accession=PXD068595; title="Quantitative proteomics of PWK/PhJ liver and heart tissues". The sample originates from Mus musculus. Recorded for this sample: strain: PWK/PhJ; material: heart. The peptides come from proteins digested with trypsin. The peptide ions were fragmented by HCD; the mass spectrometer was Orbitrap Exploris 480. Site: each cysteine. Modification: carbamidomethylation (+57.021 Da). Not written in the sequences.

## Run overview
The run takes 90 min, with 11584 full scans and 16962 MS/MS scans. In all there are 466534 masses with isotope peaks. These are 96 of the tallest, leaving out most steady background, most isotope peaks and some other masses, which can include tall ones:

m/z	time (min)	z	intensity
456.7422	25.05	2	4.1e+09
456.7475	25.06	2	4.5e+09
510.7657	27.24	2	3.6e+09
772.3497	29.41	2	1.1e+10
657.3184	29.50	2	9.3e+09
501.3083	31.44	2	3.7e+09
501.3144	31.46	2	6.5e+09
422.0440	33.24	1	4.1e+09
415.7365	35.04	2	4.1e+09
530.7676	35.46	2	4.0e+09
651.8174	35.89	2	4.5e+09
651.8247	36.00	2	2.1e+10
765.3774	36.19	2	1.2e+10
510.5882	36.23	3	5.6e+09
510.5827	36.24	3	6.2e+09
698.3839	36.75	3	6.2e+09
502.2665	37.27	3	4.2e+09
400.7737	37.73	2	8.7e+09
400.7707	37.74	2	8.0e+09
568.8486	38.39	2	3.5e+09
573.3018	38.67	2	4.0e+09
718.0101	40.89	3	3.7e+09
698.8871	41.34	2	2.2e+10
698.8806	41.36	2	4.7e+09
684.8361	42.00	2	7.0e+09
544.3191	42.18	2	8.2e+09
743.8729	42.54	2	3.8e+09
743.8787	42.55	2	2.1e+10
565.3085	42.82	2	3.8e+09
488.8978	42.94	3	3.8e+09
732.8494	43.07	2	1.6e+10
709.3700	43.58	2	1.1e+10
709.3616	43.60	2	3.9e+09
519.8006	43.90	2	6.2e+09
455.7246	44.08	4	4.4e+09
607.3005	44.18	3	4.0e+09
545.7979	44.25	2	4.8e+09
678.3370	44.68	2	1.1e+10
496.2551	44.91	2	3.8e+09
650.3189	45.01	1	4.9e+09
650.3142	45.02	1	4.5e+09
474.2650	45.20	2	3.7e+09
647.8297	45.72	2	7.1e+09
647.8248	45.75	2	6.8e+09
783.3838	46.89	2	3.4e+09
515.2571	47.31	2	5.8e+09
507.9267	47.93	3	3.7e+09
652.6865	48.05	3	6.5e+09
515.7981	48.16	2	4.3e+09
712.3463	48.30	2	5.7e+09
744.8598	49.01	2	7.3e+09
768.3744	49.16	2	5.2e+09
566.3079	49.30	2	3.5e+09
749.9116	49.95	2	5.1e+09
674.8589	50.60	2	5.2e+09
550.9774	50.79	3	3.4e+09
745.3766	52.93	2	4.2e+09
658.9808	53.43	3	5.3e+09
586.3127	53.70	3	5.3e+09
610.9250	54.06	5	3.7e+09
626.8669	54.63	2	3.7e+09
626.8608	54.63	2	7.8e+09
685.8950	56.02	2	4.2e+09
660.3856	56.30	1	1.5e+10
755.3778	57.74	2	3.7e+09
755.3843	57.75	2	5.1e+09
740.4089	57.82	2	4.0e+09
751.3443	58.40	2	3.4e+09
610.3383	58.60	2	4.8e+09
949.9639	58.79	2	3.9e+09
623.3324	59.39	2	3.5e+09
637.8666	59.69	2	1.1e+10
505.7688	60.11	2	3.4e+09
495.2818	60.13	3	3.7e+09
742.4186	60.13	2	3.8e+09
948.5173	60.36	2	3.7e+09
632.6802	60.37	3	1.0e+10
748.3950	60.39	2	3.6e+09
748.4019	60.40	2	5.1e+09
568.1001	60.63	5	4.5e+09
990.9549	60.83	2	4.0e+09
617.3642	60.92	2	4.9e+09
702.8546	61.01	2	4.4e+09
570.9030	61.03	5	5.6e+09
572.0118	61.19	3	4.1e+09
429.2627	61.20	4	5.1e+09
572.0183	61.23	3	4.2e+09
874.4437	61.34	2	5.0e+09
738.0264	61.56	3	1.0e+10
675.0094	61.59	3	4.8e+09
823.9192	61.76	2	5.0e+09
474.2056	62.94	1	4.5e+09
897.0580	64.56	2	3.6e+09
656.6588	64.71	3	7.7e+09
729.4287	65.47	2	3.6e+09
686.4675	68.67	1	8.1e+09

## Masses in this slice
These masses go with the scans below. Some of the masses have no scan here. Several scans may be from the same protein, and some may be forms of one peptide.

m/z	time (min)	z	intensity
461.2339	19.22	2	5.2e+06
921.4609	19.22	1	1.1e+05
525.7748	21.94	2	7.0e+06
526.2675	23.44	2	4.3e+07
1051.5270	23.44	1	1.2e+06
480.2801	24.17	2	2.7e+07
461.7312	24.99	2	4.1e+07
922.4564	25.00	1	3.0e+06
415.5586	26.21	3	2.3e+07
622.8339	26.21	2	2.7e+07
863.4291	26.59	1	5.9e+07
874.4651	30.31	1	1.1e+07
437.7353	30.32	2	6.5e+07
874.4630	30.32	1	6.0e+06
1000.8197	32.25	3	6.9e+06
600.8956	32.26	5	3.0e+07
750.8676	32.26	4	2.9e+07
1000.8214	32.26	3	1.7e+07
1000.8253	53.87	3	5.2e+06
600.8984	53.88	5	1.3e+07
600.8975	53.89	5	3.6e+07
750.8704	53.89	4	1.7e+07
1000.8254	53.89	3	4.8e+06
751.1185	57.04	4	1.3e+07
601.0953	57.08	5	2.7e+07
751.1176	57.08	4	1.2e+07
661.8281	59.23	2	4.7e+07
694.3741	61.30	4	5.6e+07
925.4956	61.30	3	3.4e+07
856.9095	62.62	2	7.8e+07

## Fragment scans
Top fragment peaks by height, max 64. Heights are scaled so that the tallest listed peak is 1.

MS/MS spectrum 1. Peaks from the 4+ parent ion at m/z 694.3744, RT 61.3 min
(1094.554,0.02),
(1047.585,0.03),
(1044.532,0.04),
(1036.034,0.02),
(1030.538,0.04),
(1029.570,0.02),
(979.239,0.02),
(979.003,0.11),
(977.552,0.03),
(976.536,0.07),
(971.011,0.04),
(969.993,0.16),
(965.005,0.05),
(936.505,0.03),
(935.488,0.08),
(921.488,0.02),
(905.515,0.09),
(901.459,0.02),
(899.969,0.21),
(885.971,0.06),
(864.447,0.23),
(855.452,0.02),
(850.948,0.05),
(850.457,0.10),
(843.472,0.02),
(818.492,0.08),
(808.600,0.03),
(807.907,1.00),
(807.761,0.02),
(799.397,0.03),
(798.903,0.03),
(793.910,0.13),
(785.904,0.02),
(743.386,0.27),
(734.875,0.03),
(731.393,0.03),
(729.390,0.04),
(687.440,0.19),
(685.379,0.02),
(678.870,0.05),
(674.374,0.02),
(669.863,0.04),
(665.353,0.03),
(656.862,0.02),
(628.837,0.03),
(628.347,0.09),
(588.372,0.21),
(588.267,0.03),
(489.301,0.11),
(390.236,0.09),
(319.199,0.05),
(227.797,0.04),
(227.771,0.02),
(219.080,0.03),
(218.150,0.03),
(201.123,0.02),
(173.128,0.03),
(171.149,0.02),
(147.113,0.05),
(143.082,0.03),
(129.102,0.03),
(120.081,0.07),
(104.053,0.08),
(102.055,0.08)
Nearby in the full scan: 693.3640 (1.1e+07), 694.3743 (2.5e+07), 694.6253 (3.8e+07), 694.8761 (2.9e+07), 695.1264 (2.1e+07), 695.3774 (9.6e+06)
What each peak is:
m/z 102.055: imm. E
m/z 104.053: imm. M
m/z 129.102: y1-H2O
m/z 143.082: internal AA
m/z 147.113: y1
m/z 201.123: y2-NH3
m/z 218.150: y2
m/z 219.080: internal SM
m/z 319.199: y3
m/z 390.236: y4
m/z 489.301: y5
m/z 588.372: y6
m/z 628.347: b5
m/z 669.863: b11-H2O++
m/z 678.870: b11++
m/z 687.440: y7
m/z 729.390: b6
m/z 734.875: b12-NH3++
m/z 743.386: b12++
m/z 798.903: b13-H2O++
m/z 799.397: b13-NH3++
m/z 807.907: b13++
m/z 818.492: y8
m/z 855.452: b14-H2O++
m/z 864.447: b14++
m/z 899.969: b15++
m/z 905.515: y9
m/z 935.488: b16++
m/z 969.993: b17-H2O++
m/z 979.003: b17++
m/z 1029.570: y11-H2O
m/z 1044.532: b18++
m/z 1047.585: y11
Interpretation: RITQETIRQETEEIAASMVVVATAK
Reliability: 99%
Source protein: Titin (Ttn, A2ASS6)

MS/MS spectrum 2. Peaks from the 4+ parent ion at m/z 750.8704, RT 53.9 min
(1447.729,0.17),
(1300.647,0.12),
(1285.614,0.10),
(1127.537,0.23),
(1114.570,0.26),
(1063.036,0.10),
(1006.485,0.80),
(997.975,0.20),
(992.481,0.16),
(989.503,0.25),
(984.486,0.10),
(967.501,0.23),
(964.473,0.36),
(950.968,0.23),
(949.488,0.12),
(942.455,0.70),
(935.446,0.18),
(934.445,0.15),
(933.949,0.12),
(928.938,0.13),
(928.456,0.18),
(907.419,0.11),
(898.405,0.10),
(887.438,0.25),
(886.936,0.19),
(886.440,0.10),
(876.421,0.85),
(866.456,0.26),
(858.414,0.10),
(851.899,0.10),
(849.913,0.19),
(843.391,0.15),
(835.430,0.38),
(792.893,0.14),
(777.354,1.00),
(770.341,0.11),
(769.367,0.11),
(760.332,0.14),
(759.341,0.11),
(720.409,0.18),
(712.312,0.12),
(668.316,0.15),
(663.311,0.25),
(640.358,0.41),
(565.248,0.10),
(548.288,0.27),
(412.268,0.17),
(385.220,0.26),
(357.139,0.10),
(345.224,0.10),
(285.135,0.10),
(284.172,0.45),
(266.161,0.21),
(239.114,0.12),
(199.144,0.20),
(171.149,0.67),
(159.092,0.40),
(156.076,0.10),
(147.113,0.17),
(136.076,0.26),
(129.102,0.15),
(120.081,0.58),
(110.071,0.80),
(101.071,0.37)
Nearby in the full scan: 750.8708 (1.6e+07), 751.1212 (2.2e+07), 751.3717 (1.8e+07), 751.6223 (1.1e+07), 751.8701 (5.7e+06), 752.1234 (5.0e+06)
What each peak is:
m/z 101.071: imm. Q
m/z 110.071: imm. H
m/z 120.081: imm. F
m/z 129.102: y1-H2O
m/z 136.076: imm. Y
m/z 147.113: y1
m/z 159.092: imm. W
m/z 171.149: a2
m/z 199.144: b2
m/z 239.114: internal TH
m/z 266.161: y2-H2O
m/z 284.172: y2
m/z 285.135: internal FH
m/z 385.220: y3
m/z 412.268: b4
m/z 548.288: y4
m/z 640.358: b6
m/z 663.311: y5
m/z 759.341: y6-H2O
m/z 760.332: y6-NH3
m/z 777.354: y6
m/z 792.893: b13++
m/z 849.913: b14++
m/z 858.414: y7-H2O
m/z 866.456: b8
m/z 876.421: y7
m/z 933.949: b16-NH3++
m/z 934.445: b16-NH3++ 13C
m/z 935.446: y15-NH3++
m/z 942.455: b16++
m/z 949.488: b9-H2O
m/z 967.501: b9
m/z 989.503: y8
m/z 997.975: b17-NH3++
m/z 1006.485: b17++
m/z 1063.036: b18++
m/z 1114.570: b10
m/z 1285.614: y11-NH3
m/z 1300.647: b11
m/z 1447.729: b12
Interpretation: VVGRPMPETFWFHNGQQIVNDYTHK
Reliability: 99%
Source protein: Titin (Ttn, A2ASS6)

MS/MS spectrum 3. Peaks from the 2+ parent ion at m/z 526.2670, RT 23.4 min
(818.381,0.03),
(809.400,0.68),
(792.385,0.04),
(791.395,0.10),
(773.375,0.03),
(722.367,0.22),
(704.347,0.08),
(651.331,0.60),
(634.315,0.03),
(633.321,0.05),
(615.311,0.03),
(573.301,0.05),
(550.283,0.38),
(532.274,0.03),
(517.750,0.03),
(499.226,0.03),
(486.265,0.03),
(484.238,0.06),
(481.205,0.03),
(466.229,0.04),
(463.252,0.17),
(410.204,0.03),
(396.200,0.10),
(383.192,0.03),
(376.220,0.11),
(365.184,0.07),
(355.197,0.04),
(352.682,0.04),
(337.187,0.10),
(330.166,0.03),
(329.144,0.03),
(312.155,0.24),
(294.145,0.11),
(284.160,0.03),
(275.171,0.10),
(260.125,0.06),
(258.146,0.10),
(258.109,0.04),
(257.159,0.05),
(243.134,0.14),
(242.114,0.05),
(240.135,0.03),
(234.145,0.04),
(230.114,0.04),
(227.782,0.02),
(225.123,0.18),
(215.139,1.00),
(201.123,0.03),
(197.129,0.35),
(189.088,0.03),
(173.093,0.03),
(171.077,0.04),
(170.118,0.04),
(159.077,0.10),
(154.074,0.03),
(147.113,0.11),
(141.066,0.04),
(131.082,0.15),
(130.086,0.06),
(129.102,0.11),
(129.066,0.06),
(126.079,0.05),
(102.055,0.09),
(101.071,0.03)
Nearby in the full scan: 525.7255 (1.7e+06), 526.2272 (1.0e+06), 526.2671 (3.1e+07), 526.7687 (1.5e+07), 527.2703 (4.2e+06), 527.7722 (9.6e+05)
What each peak is:
m/z 101.071: imm. Q
m/z 102.055: a1
m/z 129.102: y1-H2O
m/z 130.086: y1-NH3
m/z 131.082: internal SA-CO
m/z 141.066: internal SA-H2O
m/z 147.113: y1
m/z 159.077: internal SA
m/z 171.077: internal TS-H2O
m/z 173.093: internal AT
m/z 189.088: internal TS
m/z 201.123: internal LS
m/z 215.139: a2
m/z 225.123: b2-H2O
m/z 230.114: internal TQ
m/z 242.114: internal SAT-H2O
m/z 243.134: b2
m/z 257.159: y2-H2O
m/z 258.146: y2-NH3
m/z 260.125: internal SAT
m/z 275.171: y2
m/z 312.155: b3-H2O
m/z 330.166: b3
m/z 352.682: y7-H2O++
m/z 376.220: y3
m/z 383.192: b4-H2O
m/z 396.200: y8-H2O++
m/z 463.252: y4
m/z 484.238: b5-H2O
m/z 517.750: parent-NH3++
m/z 532.274: y5-H2O
m/z 550.283: y5
m/z 633.321: y6-H2O
m/z 651.331: y6
m/z 722.367: y7
m/z 791.395: y8-H2O
m/z 809.400: y8
Interpretation: ELSATSSTQK
Reliability: 99%
Source protein: Titin (Ttn, A2ASS6)

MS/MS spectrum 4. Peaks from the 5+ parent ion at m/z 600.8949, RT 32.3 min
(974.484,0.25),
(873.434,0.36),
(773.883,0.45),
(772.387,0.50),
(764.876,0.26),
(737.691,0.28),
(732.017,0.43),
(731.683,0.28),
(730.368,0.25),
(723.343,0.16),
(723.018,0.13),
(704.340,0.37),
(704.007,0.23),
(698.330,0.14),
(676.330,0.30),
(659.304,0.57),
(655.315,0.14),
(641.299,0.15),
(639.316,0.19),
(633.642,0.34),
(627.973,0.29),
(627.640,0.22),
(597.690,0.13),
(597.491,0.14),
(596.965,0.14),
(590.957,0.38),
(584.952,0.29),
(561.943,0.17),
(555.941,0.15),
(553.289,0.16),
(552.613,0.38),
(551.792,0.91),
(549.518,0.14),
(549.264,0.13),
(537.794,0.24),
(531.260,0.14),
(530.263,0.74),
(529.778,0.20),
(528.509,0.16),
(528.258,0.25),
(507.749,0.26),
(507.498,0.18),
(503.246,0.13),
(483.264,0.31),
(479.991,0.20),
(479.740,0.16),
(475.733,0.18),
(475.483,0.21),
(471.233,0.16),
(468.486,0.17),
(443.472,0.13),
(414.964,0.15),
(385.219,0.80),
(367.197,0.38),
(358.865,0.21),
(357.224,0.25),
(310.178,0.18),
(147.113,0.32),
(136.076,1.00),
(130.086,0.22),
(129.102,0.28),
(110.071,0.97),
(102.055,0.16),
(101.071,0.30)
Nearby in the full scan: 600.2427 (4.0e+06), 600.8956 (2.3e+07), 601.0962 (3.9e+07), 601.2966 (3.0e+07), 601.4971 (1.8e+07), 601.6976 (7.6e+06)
What each peak is:
m/z 101.071: imm. Q
m/z 102.055: imm. E
m/z 110.071: imm. H
m/z 129.102: y1-H2O
m/z 130.086: y1-NH3
m/z 136.076: imm. Y
m/z 147.113: y1
m/z 310.178: y2
m/z 357.224: a3
m/z 367.197: y3
m/z 385.219: b3
m/z 483.264: b8++
m/z 530.263: y4
m/z 551.792: b9++
m/z 561.943: b14+++
m/z 590.957: b15+++
m/z 597.491: parent-NH3^5
m/z 597.690: parent-NH3^5 13C
m/z 633.642: b16+++
m/z 641.299: y5-H2O
m/z 659.304: y5
m/z 676.330: b17+++
m/z 730.368: b12++
m/z 764.876: b13-H2O++
m/z 772.387: y6
m/z 773.883: b13++
m/z 873.434: y7
m/z 974.484: y8
Interpretation: VREPREPTHVEESHSQQTTLEYGYK
Reliability: 99%
Source protein: Titin (Ttn, A2ASS6)

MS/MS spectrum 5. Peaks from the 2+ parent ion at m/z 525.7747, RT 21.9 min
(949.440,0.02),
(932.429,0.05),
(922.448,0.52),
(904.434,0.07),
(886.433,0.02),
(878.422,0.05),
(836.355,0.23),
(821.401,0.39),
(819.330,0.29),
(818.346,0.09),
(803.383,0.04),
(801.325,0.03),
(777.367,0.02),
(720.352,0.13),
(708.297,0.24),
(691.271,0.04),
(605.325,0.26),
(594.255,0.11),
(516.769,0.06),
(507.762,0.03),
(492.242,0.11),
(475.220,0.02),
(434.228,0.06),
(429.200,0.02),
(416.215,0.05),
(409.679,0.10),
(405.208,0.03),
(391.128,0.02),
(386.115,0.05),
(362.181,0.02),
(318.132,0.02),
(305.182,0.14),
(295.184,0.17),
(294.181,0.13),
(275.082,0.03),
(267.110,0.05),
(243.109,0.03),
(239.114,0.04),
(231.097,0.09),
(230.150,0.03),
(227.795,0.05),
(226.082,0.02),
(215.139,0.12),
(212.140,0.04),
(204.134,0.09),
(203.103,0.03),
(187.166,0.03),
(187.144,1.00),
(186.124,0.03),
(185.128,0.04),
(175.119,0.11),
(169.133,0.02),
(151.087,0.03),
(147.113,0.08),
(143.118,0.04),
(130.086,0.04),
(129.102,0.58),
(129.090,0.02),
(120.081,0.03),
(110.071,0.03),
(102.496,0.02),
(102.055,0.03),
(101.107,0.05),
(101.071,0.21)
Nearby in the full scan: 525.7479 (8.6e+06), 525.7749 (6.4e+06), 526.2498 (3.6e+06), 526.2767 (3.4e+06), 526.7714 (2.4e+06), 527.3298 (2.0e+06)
What each peak is:
m/z 101.107: a1
m/z 102.055: imm. E
m/z 175.119: y1
m/z 212.140: b2-H2O
m/z 230.150: b2
m/z 318.132: internal TTD
m/z 405.208: y3
m/z 429.200: b4-NH3
m/z 492.242: y4
m/z 516.769: parent-H2O++
m/z 605.325: y5
m/z 720.352: y6
m/z 803.383: y7-H2O
m/z 821.401: y7
m/z 904.434: y8-H2O
m/z 922.448: y8
Interpretation: KTTDISTER
Reliability: 99%
Source protein: Titin (Ttn, A2ASS6)
Further peaks fit a co-eluting peptide: TLQNCETGK, charge 2, m/z 525.75; its peaks: y1 147.113, y2 204.134, b2 215.139, y3 305.182, y4 434.228, y5 594.255, y6 708.297, y7 836.355, y8 949.440

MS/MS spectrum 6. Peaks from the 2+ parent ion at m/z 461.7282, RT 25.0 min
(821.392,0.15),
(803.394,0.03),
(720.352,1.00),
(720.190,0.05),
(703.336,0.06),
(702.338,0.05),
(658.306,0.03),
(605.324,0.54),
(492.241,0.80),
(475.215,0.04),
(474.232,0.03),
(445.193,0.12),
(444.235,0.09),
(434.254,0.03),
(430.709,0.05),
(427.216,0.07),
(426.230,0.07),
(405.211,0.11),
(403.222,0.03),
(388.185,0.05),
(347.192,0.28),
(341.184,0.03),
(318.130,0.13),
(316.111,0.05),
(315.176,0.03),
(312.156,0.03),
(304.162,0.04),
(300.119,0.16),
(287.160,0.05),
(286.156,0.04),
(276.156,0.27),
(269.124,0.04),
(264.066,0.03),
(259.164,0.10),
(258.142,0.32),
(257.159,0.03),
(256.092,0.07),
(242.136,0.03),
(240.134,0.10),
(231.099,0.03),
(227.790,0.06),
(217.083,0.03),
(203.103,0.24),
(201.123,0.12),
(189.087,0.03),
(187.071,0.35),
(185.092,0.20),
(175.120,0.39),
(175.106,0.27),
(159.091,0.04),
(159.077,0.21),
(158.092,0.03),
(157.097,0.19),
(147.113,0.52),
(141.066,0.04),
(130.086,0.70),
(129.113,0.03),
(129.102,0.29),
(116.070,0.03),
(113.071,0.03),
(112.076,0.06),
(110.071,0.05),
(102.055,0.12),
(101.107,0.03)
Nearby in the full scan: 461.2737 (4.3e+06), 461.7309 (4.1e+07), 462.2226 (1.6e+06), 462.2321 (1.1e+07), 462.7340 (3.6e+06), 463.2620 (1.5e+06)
Compared with scan 5, this peptide measures about 128.09 Da lighter. Shared peaks include scan 5's y1, y3, y4, y5, y6 and y7.
What each peak is:
m/z 102.055: imm. E
m/z 129.113: imm. R
m/z 158.092: y1-NH3
m/z 175.106: a2
m/z 175.120: y1
m/z 185.092: b2-H2O
m/z 189.087: internal ST
m/z 201.123: internal IS
m/z 203.103: b2
m/z 217.083: internal TD
m/z 231.099: internal TE
m/z 300.119: b3-H2O
m/z 304.162: y2
m/z 318.130: b3
m/z 388.185: y3-NH3
m/z 405.211: y3
m/z 474.232: y4-H2O
m/z 475.215: y4-NH3
m/z 492.241: y4
m/z 605.324: y5
m/z 702.338: y6-H2O
m/z 720.352: y6
m/z 803.394: y7-H2O
m/z 821.392: y7
Interpretation: TTDISTER
Reliability: 99%
Source protein: Titin (Ttn, A2ASS6)

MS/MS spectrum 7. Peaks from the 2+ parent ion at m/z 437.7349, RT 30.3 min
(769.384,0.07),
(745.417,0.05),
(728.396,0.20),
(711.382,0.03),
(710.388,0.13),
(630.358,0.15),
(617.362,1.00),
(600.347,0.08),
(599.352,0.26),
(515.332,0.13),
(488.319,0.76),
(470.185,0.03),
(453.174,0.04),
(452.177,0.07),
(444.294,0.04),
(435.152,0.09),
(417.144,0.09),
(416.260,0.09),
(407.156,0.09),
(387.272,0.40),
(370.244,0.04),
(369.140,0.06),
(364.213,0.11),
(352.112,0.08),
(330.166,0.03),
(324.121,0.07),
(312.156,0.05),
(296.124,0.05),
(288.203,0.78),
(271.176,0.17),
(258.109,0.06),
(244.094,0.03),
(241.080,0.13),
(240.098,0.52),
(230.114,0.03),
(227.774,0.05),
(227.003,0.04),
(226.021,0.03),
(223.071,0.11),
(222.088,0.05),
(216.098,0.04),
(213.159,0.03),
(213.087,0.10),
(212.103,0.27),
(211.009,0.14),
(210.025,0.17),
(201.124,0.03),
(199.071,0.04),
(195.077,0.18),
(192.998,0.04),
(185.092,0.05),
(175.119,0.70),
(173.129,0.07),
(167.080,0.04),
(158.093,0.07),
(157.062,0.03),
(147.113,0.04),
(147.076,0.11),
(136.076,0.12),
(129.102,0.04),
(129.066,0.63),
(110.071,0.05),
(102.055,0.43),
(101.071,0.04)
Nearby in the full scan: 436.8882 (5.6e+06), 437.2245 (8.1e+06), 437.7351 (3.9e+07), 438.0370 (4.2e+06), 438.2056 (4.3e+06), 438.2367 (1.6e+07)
What each peak is:
m/z 101.071: imm. Q
m/z 102.055: a1
m/z 158.093: y1-NH3
m/z 173.129: internal TV-CO
m/z 175.119: y1
m/z 201.124: internal TV
m/z 213.159: internal VL
m/z 230.114: a2
m/z 240.098: b2-H2O
m/z 241.080: b2-NH3
m/z 258.109: b2
m/z 271.176: y2-NH3
m/z 288.203: y2
m/z 312.156: internal ETV-H2O
m/z 330.166: internal ETV
m/z 364.213: y6-H2O++
m/z 369.140: b3-H2O
m/z 370.244: y3-NH3
m/z 387.272: y3
m/z 470.185: b4-H2O
m/z 488.319: y4
m/z 599.352: y5-H2O
m/z 617.362: y5
m/z 728.396: y6-NH3
m/z 745.417: y6
Interpretation: EQETVLR
Reliability: 99%
Source protein: Titin (Ttn, A2ASS6)

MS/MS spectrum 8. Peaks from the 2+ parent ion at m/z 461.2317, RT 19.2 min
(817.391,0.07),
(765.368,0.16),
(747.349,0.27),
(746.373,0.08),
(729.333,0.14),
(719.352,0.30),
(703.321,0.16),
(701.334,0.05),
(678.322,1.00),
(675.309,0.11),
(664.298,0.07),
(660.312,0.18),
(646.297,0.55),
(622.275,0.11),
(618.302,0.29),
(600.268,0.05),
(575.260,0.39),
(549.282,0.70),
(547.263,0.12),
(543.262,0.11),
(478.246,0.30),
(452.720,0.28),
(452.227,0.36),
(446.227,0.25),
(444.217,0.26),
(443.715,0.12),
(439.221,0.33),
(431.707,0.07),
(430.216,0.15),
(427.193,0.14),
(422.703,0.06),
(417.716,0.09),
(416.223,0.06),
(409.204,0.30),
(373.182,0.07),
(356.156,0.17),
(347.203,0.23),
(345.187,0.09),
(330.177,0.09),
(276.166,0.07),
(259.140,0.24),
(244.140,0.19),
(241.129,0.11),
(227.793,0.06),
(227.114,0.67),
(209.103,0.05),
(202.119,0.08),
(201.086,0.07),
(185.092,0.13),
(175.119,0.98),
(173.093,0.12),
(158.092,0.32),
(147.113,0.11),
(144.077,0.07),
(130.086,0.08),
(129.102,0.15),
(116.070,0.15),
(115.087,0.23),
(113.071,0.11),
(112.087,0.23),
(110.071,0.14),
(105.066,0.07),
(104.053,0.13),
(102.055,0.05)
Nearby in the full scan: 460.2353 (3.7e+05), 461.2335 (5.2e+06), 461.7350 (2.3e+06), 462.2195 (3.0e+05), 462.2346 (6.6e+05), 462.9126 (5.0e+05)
What each peak is:
m/z 102.055: imm. E
m/z 104.053: imm. M
m/z 112.087: imm. R-NH3
m/z 158.092: y1-NH3
m/z 173.093: internal AT
m/z 175.119: y1
m/z 201.086: internal EA
m/z 227.114: b2-NH3
m/z 244.140: b2
m/z 259.140: y2-NH3
m/z 276.166: y2
m/z 330.177: y3-NH3
m/z 345.187: a3
m/z 347.203: y3
m/z 356.156: b3-NH3
m/z 373.182: b3
m/z 409.204: y7-NH3++
m/z 416.223: a4
m/z 417.716: y7++
m/z 427.193: b4-NH3
m/z 444.217: b4
m/z 452.227: parent-H2O++
m/z 452.720: parent-NH3++
m/z 478.246: y4
m/z 547.263: a5
m/z 549.282: y5
m/z 575.260: b5
m/z 618.302: a6
m/z 646.297: b6
m/z 660.312: y6-H2O
m/z 678.322: y6
m/z 719.352: a7
m/z 729.333: b7-H2O
m/z 747.349: b7
m/z 817.391: y7-NH3
Interpretation: SREAMATR
Reliability: 99%
Source protein: Titin (Ttn, A2ASS6)

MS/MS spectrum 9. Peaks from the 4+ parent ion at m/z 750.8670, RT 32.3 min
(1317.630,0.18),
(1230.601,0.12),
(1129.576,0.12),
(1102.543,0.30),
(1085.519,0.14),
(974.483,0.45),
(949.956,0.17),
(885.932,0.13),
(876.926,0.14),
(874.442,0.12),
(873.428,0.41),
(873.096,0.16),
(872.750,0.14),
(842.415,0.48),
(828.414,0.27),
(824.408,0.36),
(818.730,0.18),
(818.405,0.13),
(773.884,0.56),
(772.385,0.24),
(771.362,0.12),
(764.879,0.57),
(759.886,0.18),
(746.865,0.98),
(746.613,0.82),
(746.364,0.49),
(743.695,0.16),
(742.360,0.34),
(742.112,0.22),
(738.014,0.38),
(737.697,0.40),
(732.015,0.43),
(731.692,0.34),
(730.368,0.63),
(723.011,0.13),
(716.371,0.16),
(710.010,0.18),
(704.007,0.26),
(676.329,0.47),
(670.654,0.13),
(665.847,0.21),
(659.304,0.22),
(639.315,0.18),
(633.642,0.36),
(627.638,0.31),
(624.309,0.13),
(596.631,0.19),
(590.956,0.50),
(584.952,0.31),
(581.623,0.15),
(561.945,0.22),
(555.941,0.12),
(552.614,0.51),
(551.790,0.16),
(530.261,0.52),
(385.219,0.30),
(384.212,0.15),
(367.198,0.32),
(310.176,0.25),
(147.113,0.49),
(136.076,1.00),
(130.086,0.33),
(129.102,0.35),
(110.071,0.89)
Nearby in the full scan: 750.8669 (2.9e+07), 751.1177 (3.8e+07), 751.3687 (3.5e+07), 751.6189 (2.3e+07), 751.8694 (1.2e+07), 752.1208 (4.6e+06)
Same neutral mass as scan 4, at another charge and at about the same time. Recurring here: scan 4's y1, y2, y3, y4, y5, y6, y7 and y8.
What each peak is:
m/z 110.071: imm. H
m/z 129.102: y1-H2O
m/z 130.086: y1-NH3
m/z 136.076: imm. Y
m/z 147.113: y1
m/z 310.176: y2
m/z 367.198: y3
m/z 384.212: b6++
m/z 385.219: b3
m/z 530.261: y4
m/z 551.790: b9++
m/z 561.945: b14+++
m/z 590.956: b15+++
m/z 633.642: b16+++
m/z 659.304: y5
m/z 665.847: b11++
m/z 676.329: b17+++
m/z 710.010: b18+++
m/z 730.368: b12++
m/z 743.695: b19+++
m/z 746.364: parent-H2O++++
m/z 746.613: parent-NH3++++
m/z 746.865: parent-NH3++++ 13C
m/z 764.879: b13-H2O++
m/z 771.362: y13++
m/z 772.385: y6
m/z 773.884: b13++
m/z 824.408: b21+++
m/z 842.415: b14++
m/z 872.750: y22+++
m/z 873.428: y7
m/z 876.926: b15-H2O++
m/z 885.932: b15++
m/z 949.956: b16++
m/z 974.483: y8
m/z 1085.519: y9-NH3
m/z 1102.543: y9
m/z 1230.601: y10
m/z 1317.630: y11
Interpretation: VREPREPTHVEESHSQQTTLEYGYK
Reliability: 99%
Source protein: Titin (Ttn, A2ASS6)

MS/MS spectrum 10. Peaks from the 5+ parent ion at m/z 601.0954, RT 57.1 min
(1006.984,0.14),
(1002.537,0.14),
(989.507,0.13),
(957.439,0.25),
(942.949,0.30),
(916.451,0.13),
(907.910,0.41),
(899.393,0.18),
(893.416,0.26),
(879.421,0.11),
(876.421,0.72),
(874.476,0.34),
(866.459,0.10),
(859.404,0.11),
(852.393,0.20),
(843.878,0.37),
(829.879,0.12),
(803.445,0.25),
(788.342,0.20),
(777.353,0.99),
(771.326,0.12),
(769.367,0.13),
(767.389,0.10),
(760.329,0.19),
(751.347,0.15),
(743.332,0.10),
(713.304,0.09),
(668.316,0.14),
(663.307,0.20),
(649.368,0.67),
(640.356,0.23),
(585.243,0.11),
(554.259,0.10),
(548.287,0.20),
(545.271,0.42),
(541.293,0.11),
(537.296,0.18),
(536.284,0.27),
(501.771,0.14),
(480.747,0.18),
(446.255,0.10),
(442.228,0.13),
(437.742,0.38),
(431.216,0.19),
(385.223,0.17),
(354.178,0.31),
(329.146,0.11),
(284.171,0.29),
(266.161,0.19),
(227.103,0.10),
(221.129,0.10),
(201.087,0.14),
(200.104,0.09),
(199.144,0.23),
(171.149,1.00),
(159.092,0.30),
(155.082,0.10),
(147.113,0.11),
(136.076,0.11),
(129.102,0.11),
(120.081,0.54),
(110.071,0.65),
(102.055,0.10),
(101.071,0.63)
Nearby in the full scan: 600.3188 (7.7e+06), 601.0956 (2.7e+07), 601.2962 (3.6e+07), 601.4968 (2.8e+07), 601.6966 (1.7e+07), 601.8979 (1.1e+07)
Compared with scan 2, this peptide measures about 0.99 Da heavier. Shared peaks include scan 2's y1, y2, y3, y4, y5, y6, y7 and y8. Moved by the same mass, divided by the ion's charge: that scan's b16++ to 942.949, b17++ to 1006.984.
What each peak is:
m/z 101.071: imm. Q
m/z 102.055: imm. E
m/z 110.071: imm. H
m/z 120.081: imm. F
m/z 129.102: y1-H2O
m/z 136.076: imm. Y
m/z 147.113: y1
m/z 159.092: imm. W
m/z 171.149: a2
m/z 199.144: b2
m/z 227.103: internal PE
m/z 266.161: y2-H2O
m/z 284.171: y2
m/z 329.146: internal VND
m/z 385.223: y3
m/z 442.228: internal IVND
m/z 548.287: y4
m/z 640.356: b6
m/z 663.307: y5
m/z 760.329: y6-NH3
m/z 769.367: y13-NH3++
m/z 777.353: y6
m/z 859.404: y7-NH3
m/z 866.459: b8
m/z 876.421: y7
m/z 942.949: b16++
m/z 989.507: y8
m/z 1006.984: b17++
Interpretation: VVGRPMPETFWFHN(deam)GQQIVNDYTHK
Reliability: 85%
Competing matches: something else 15%
Source protein: Titin (Ttn, A2ASS6)

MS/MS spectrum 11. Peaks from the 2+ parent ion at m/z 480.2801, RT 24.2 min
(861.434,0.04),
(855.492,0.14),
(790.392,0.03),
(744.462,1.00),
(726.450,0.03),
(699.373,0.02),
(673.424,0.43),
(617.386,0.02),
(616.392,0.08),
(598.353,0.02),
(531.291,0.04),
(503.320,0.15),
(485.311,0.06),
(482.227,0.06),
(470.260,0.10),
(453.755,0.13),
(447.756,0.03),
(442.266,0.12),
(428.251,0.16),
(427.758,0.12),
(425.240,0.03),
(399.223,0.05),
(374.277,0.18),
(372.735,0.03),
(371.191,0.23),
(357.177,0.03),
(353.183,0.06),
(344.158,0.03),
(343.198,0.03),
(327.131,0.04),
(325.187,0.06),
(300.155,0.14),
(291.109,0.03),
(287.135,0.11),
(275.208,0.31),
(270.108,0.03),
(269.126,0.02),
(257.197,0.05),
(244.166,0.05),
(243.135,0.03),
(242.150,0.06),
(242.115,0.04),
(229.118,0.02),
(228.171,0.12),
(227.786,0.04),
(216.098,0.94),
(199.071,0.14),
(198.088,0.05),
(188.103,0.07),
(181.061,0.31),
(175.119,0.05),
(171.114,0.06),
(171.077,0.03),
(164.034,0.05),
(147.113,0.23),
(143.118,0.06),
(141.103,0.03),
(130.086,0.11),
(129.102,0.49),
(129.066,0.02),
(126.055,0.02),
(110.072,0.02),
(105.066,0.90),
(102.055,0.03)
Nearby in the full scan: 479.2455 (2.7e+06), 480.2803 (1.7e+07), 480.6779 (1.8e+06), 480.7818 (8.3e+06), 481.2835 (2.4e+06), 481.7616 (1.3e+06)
What each peak is:
m/z 102.055: imm. E
m/z 129.066: internal AG
m/z 129.102: y1-H2O
m/z 130.086: y1-NH3
m/z 143.118: internal GI-CO
m/z 147.113: y1
m/z 171.114: internal GI
m/z 188.103: a2
m/z 198.088: b2-H2O
m/z 199.071: b2-NH3
m/z 216.098: b2
m/z 228.171: internal VK
m/z 229.118: internal EV
m/z 242.150: internal AGI
m/z 243.135: internal IE
m/z 257.197: y2-H2O
m/z 269.126: b3-H2O
m/z 270.108: b3-NH3
m/z 275.208: y2
m/z 287.135: b3
m/z 300.155: internal GIE
m/z 327.131: b4-NH3
m/z 344.158: b4
m/z 371.191: internal AGIE
m/z 372.735: y7++
m/z 374.277: y3
m/z 399.223: internal GIEV
m/z 427.758: y8-H2O++
m/z 428.251: y8-NH3++
m/z 485.311: y4-H2O
m/z 503.320: y4
m/z 673.424: y6
m/z 726.450: y7-H2O
m/z 744.462: y7
m/z 855.492: y8-NH3
Interpretation: SQAGIEVKK
Reliability: 99%
Source protein: Titin (Ttn, A2ASS6)

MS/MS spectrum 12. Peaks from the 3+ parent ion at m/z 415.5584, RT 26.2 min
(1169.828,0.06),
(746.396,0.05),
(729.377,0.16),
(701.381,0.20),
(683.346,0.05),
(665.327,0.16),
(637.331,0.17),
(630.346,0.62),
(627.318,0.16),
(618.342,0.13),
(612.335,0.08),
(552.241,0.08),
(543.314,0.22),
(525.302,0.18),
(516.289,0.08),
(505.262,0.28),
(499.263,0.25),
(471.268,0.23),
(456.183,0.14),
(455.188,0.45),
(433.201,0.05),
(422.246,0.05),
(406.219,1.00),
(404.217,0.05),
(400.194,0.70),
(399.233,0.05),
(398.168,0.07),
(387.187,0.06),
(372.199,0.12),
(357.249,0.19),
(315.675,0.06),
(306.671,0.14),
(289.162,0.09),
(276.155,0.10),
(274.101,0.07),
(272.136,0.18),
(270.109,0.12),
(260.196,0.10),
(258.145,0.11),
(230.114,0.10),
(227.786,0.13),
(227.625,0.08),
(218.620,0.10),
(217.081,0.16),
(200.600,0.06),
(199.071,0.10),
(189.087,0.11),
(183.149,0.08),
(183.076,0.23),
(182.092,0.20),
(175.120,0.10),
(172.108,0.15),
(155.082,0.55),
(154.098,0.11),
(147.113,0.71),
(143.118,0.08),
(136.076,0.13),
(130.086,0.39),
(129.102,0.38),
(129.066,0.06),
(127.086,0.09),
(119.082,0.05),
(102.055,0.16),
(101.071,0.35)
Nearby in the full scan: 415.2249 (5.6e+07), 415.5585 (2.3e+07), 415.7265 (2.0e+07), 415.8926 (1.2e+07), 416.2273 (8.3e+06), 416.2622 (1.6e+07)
What each peak is:
m/z 101.071: imm. Q
m/z 102.055: imm. E
m/z 129.102: y1-H2O
m/z 130.086: y1-NH3
m/z 147.113: y1
m/z 200.600: b3++
m/z 258.145: y2-H2O
m/z 272.136: b2
m/z 276.155: y2
m/z 372.199: a3
m/z 387.187: y3-NH3
m/z 400.194: b3
m/z 404.217: y3
m/z 471.268: a4
m/z 499.263: b4
m/z 505.262: y4
m/z 618.342: y5
m/z 627.318: b5
m/z 729.377: y6-NH3
m/z 746.396: y6
Interpretation: RDQVQITQEK
Reliability: 99%
Source protein: Titin (Ttn, A2ASS6)

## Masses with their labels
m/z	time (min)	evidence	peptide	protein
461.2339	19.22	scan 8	SREAMATR	Ttn
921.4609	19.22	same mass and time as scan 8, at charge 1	SREAMATR	Ttn
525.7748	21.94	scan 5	KTTDISTER	Ttn
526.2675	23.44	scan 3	ELSATSSTQK	Ttn
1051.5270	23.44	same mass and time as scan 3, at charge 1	ELSATSSTQK	Ttn
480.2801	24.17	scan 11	SQAGIEVKK	Ttn
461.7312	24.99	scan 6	TTDISTER	Ttn
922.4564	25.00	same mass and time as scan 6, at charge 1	TTDISTER	Ttn
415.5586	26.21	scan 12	RDQVQITQEK	Ttn
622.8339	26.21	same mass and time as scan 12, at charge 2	RDQVQITQEK	Ttn
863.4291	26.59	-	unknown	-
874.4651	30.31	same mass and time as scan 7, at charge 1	EQETVLR	Ttn
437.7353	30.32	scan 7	EQETVLR	Ttn
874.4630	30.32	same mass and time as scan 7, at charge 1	EQETVLR	Ttn
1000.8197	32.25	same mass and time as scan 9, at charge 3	VREPREPTHVEESHSQQTTLEYGYK	Ttn
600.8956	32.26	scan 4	VREPREPTHVEESHSQQTTLEYGYK	Ttn
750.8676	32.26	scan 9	VREPREPTHVEESHSQQTTLEYGYK	Ttn
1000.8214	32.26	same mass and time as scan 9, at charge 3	VREPREPTHVEESHSQQTTLEYGYK	Ttn
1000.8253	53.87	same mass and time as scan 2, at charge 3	VVGRPMPETFWFHNGQQIVNDYTHK	Ttn
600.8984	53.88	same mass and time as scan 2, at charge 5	VVGRPMPETFWFHNGQQIVNDYTHK	Ttn
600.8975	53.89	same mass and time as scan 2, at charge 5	VVGRPMPETFWFHNGQQIVNDYTHK	Ttn
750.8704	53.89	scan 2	VVGRPMPETFWFHNGQQIVNDYTHK	Ttn
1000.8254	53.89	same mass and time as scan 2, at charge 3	VVGRPMPETFWFHNGQQIVNDYTHK	Ttn
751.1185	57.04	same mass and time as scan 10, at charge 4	VVGRPMPETFWFHN(deam)GQQIVNDYTHK	Ttn
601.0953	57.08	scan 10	VVGRPMPETFWFHN(deam)GQQIVNDYTHK	Ttn
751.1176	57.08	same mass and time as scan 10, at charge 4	VVGRPMPETFWFHN(deam)GQQIVNDYTHK	Ttn
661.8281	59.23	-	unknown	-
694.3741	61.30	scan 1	RITQETIRQETEEIAASMVVVATAK	Ttn
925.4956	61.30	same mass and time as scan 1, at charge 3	RITQETIRQETEEIAASMVVVATAK	Ttn
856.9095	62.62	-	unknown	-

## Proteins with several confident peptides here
- Scans 1, 2, 3, 4, 5, 6, 7, 8, 9, 10, 11 and 12: 10 peptides of Titin (Ttn, A2ASS6). These scans cover residues 550-574, 638-647, 669-683, 715-739, 794-802, 846-855, 895-903 and 1486-1510 of its 35213 residues.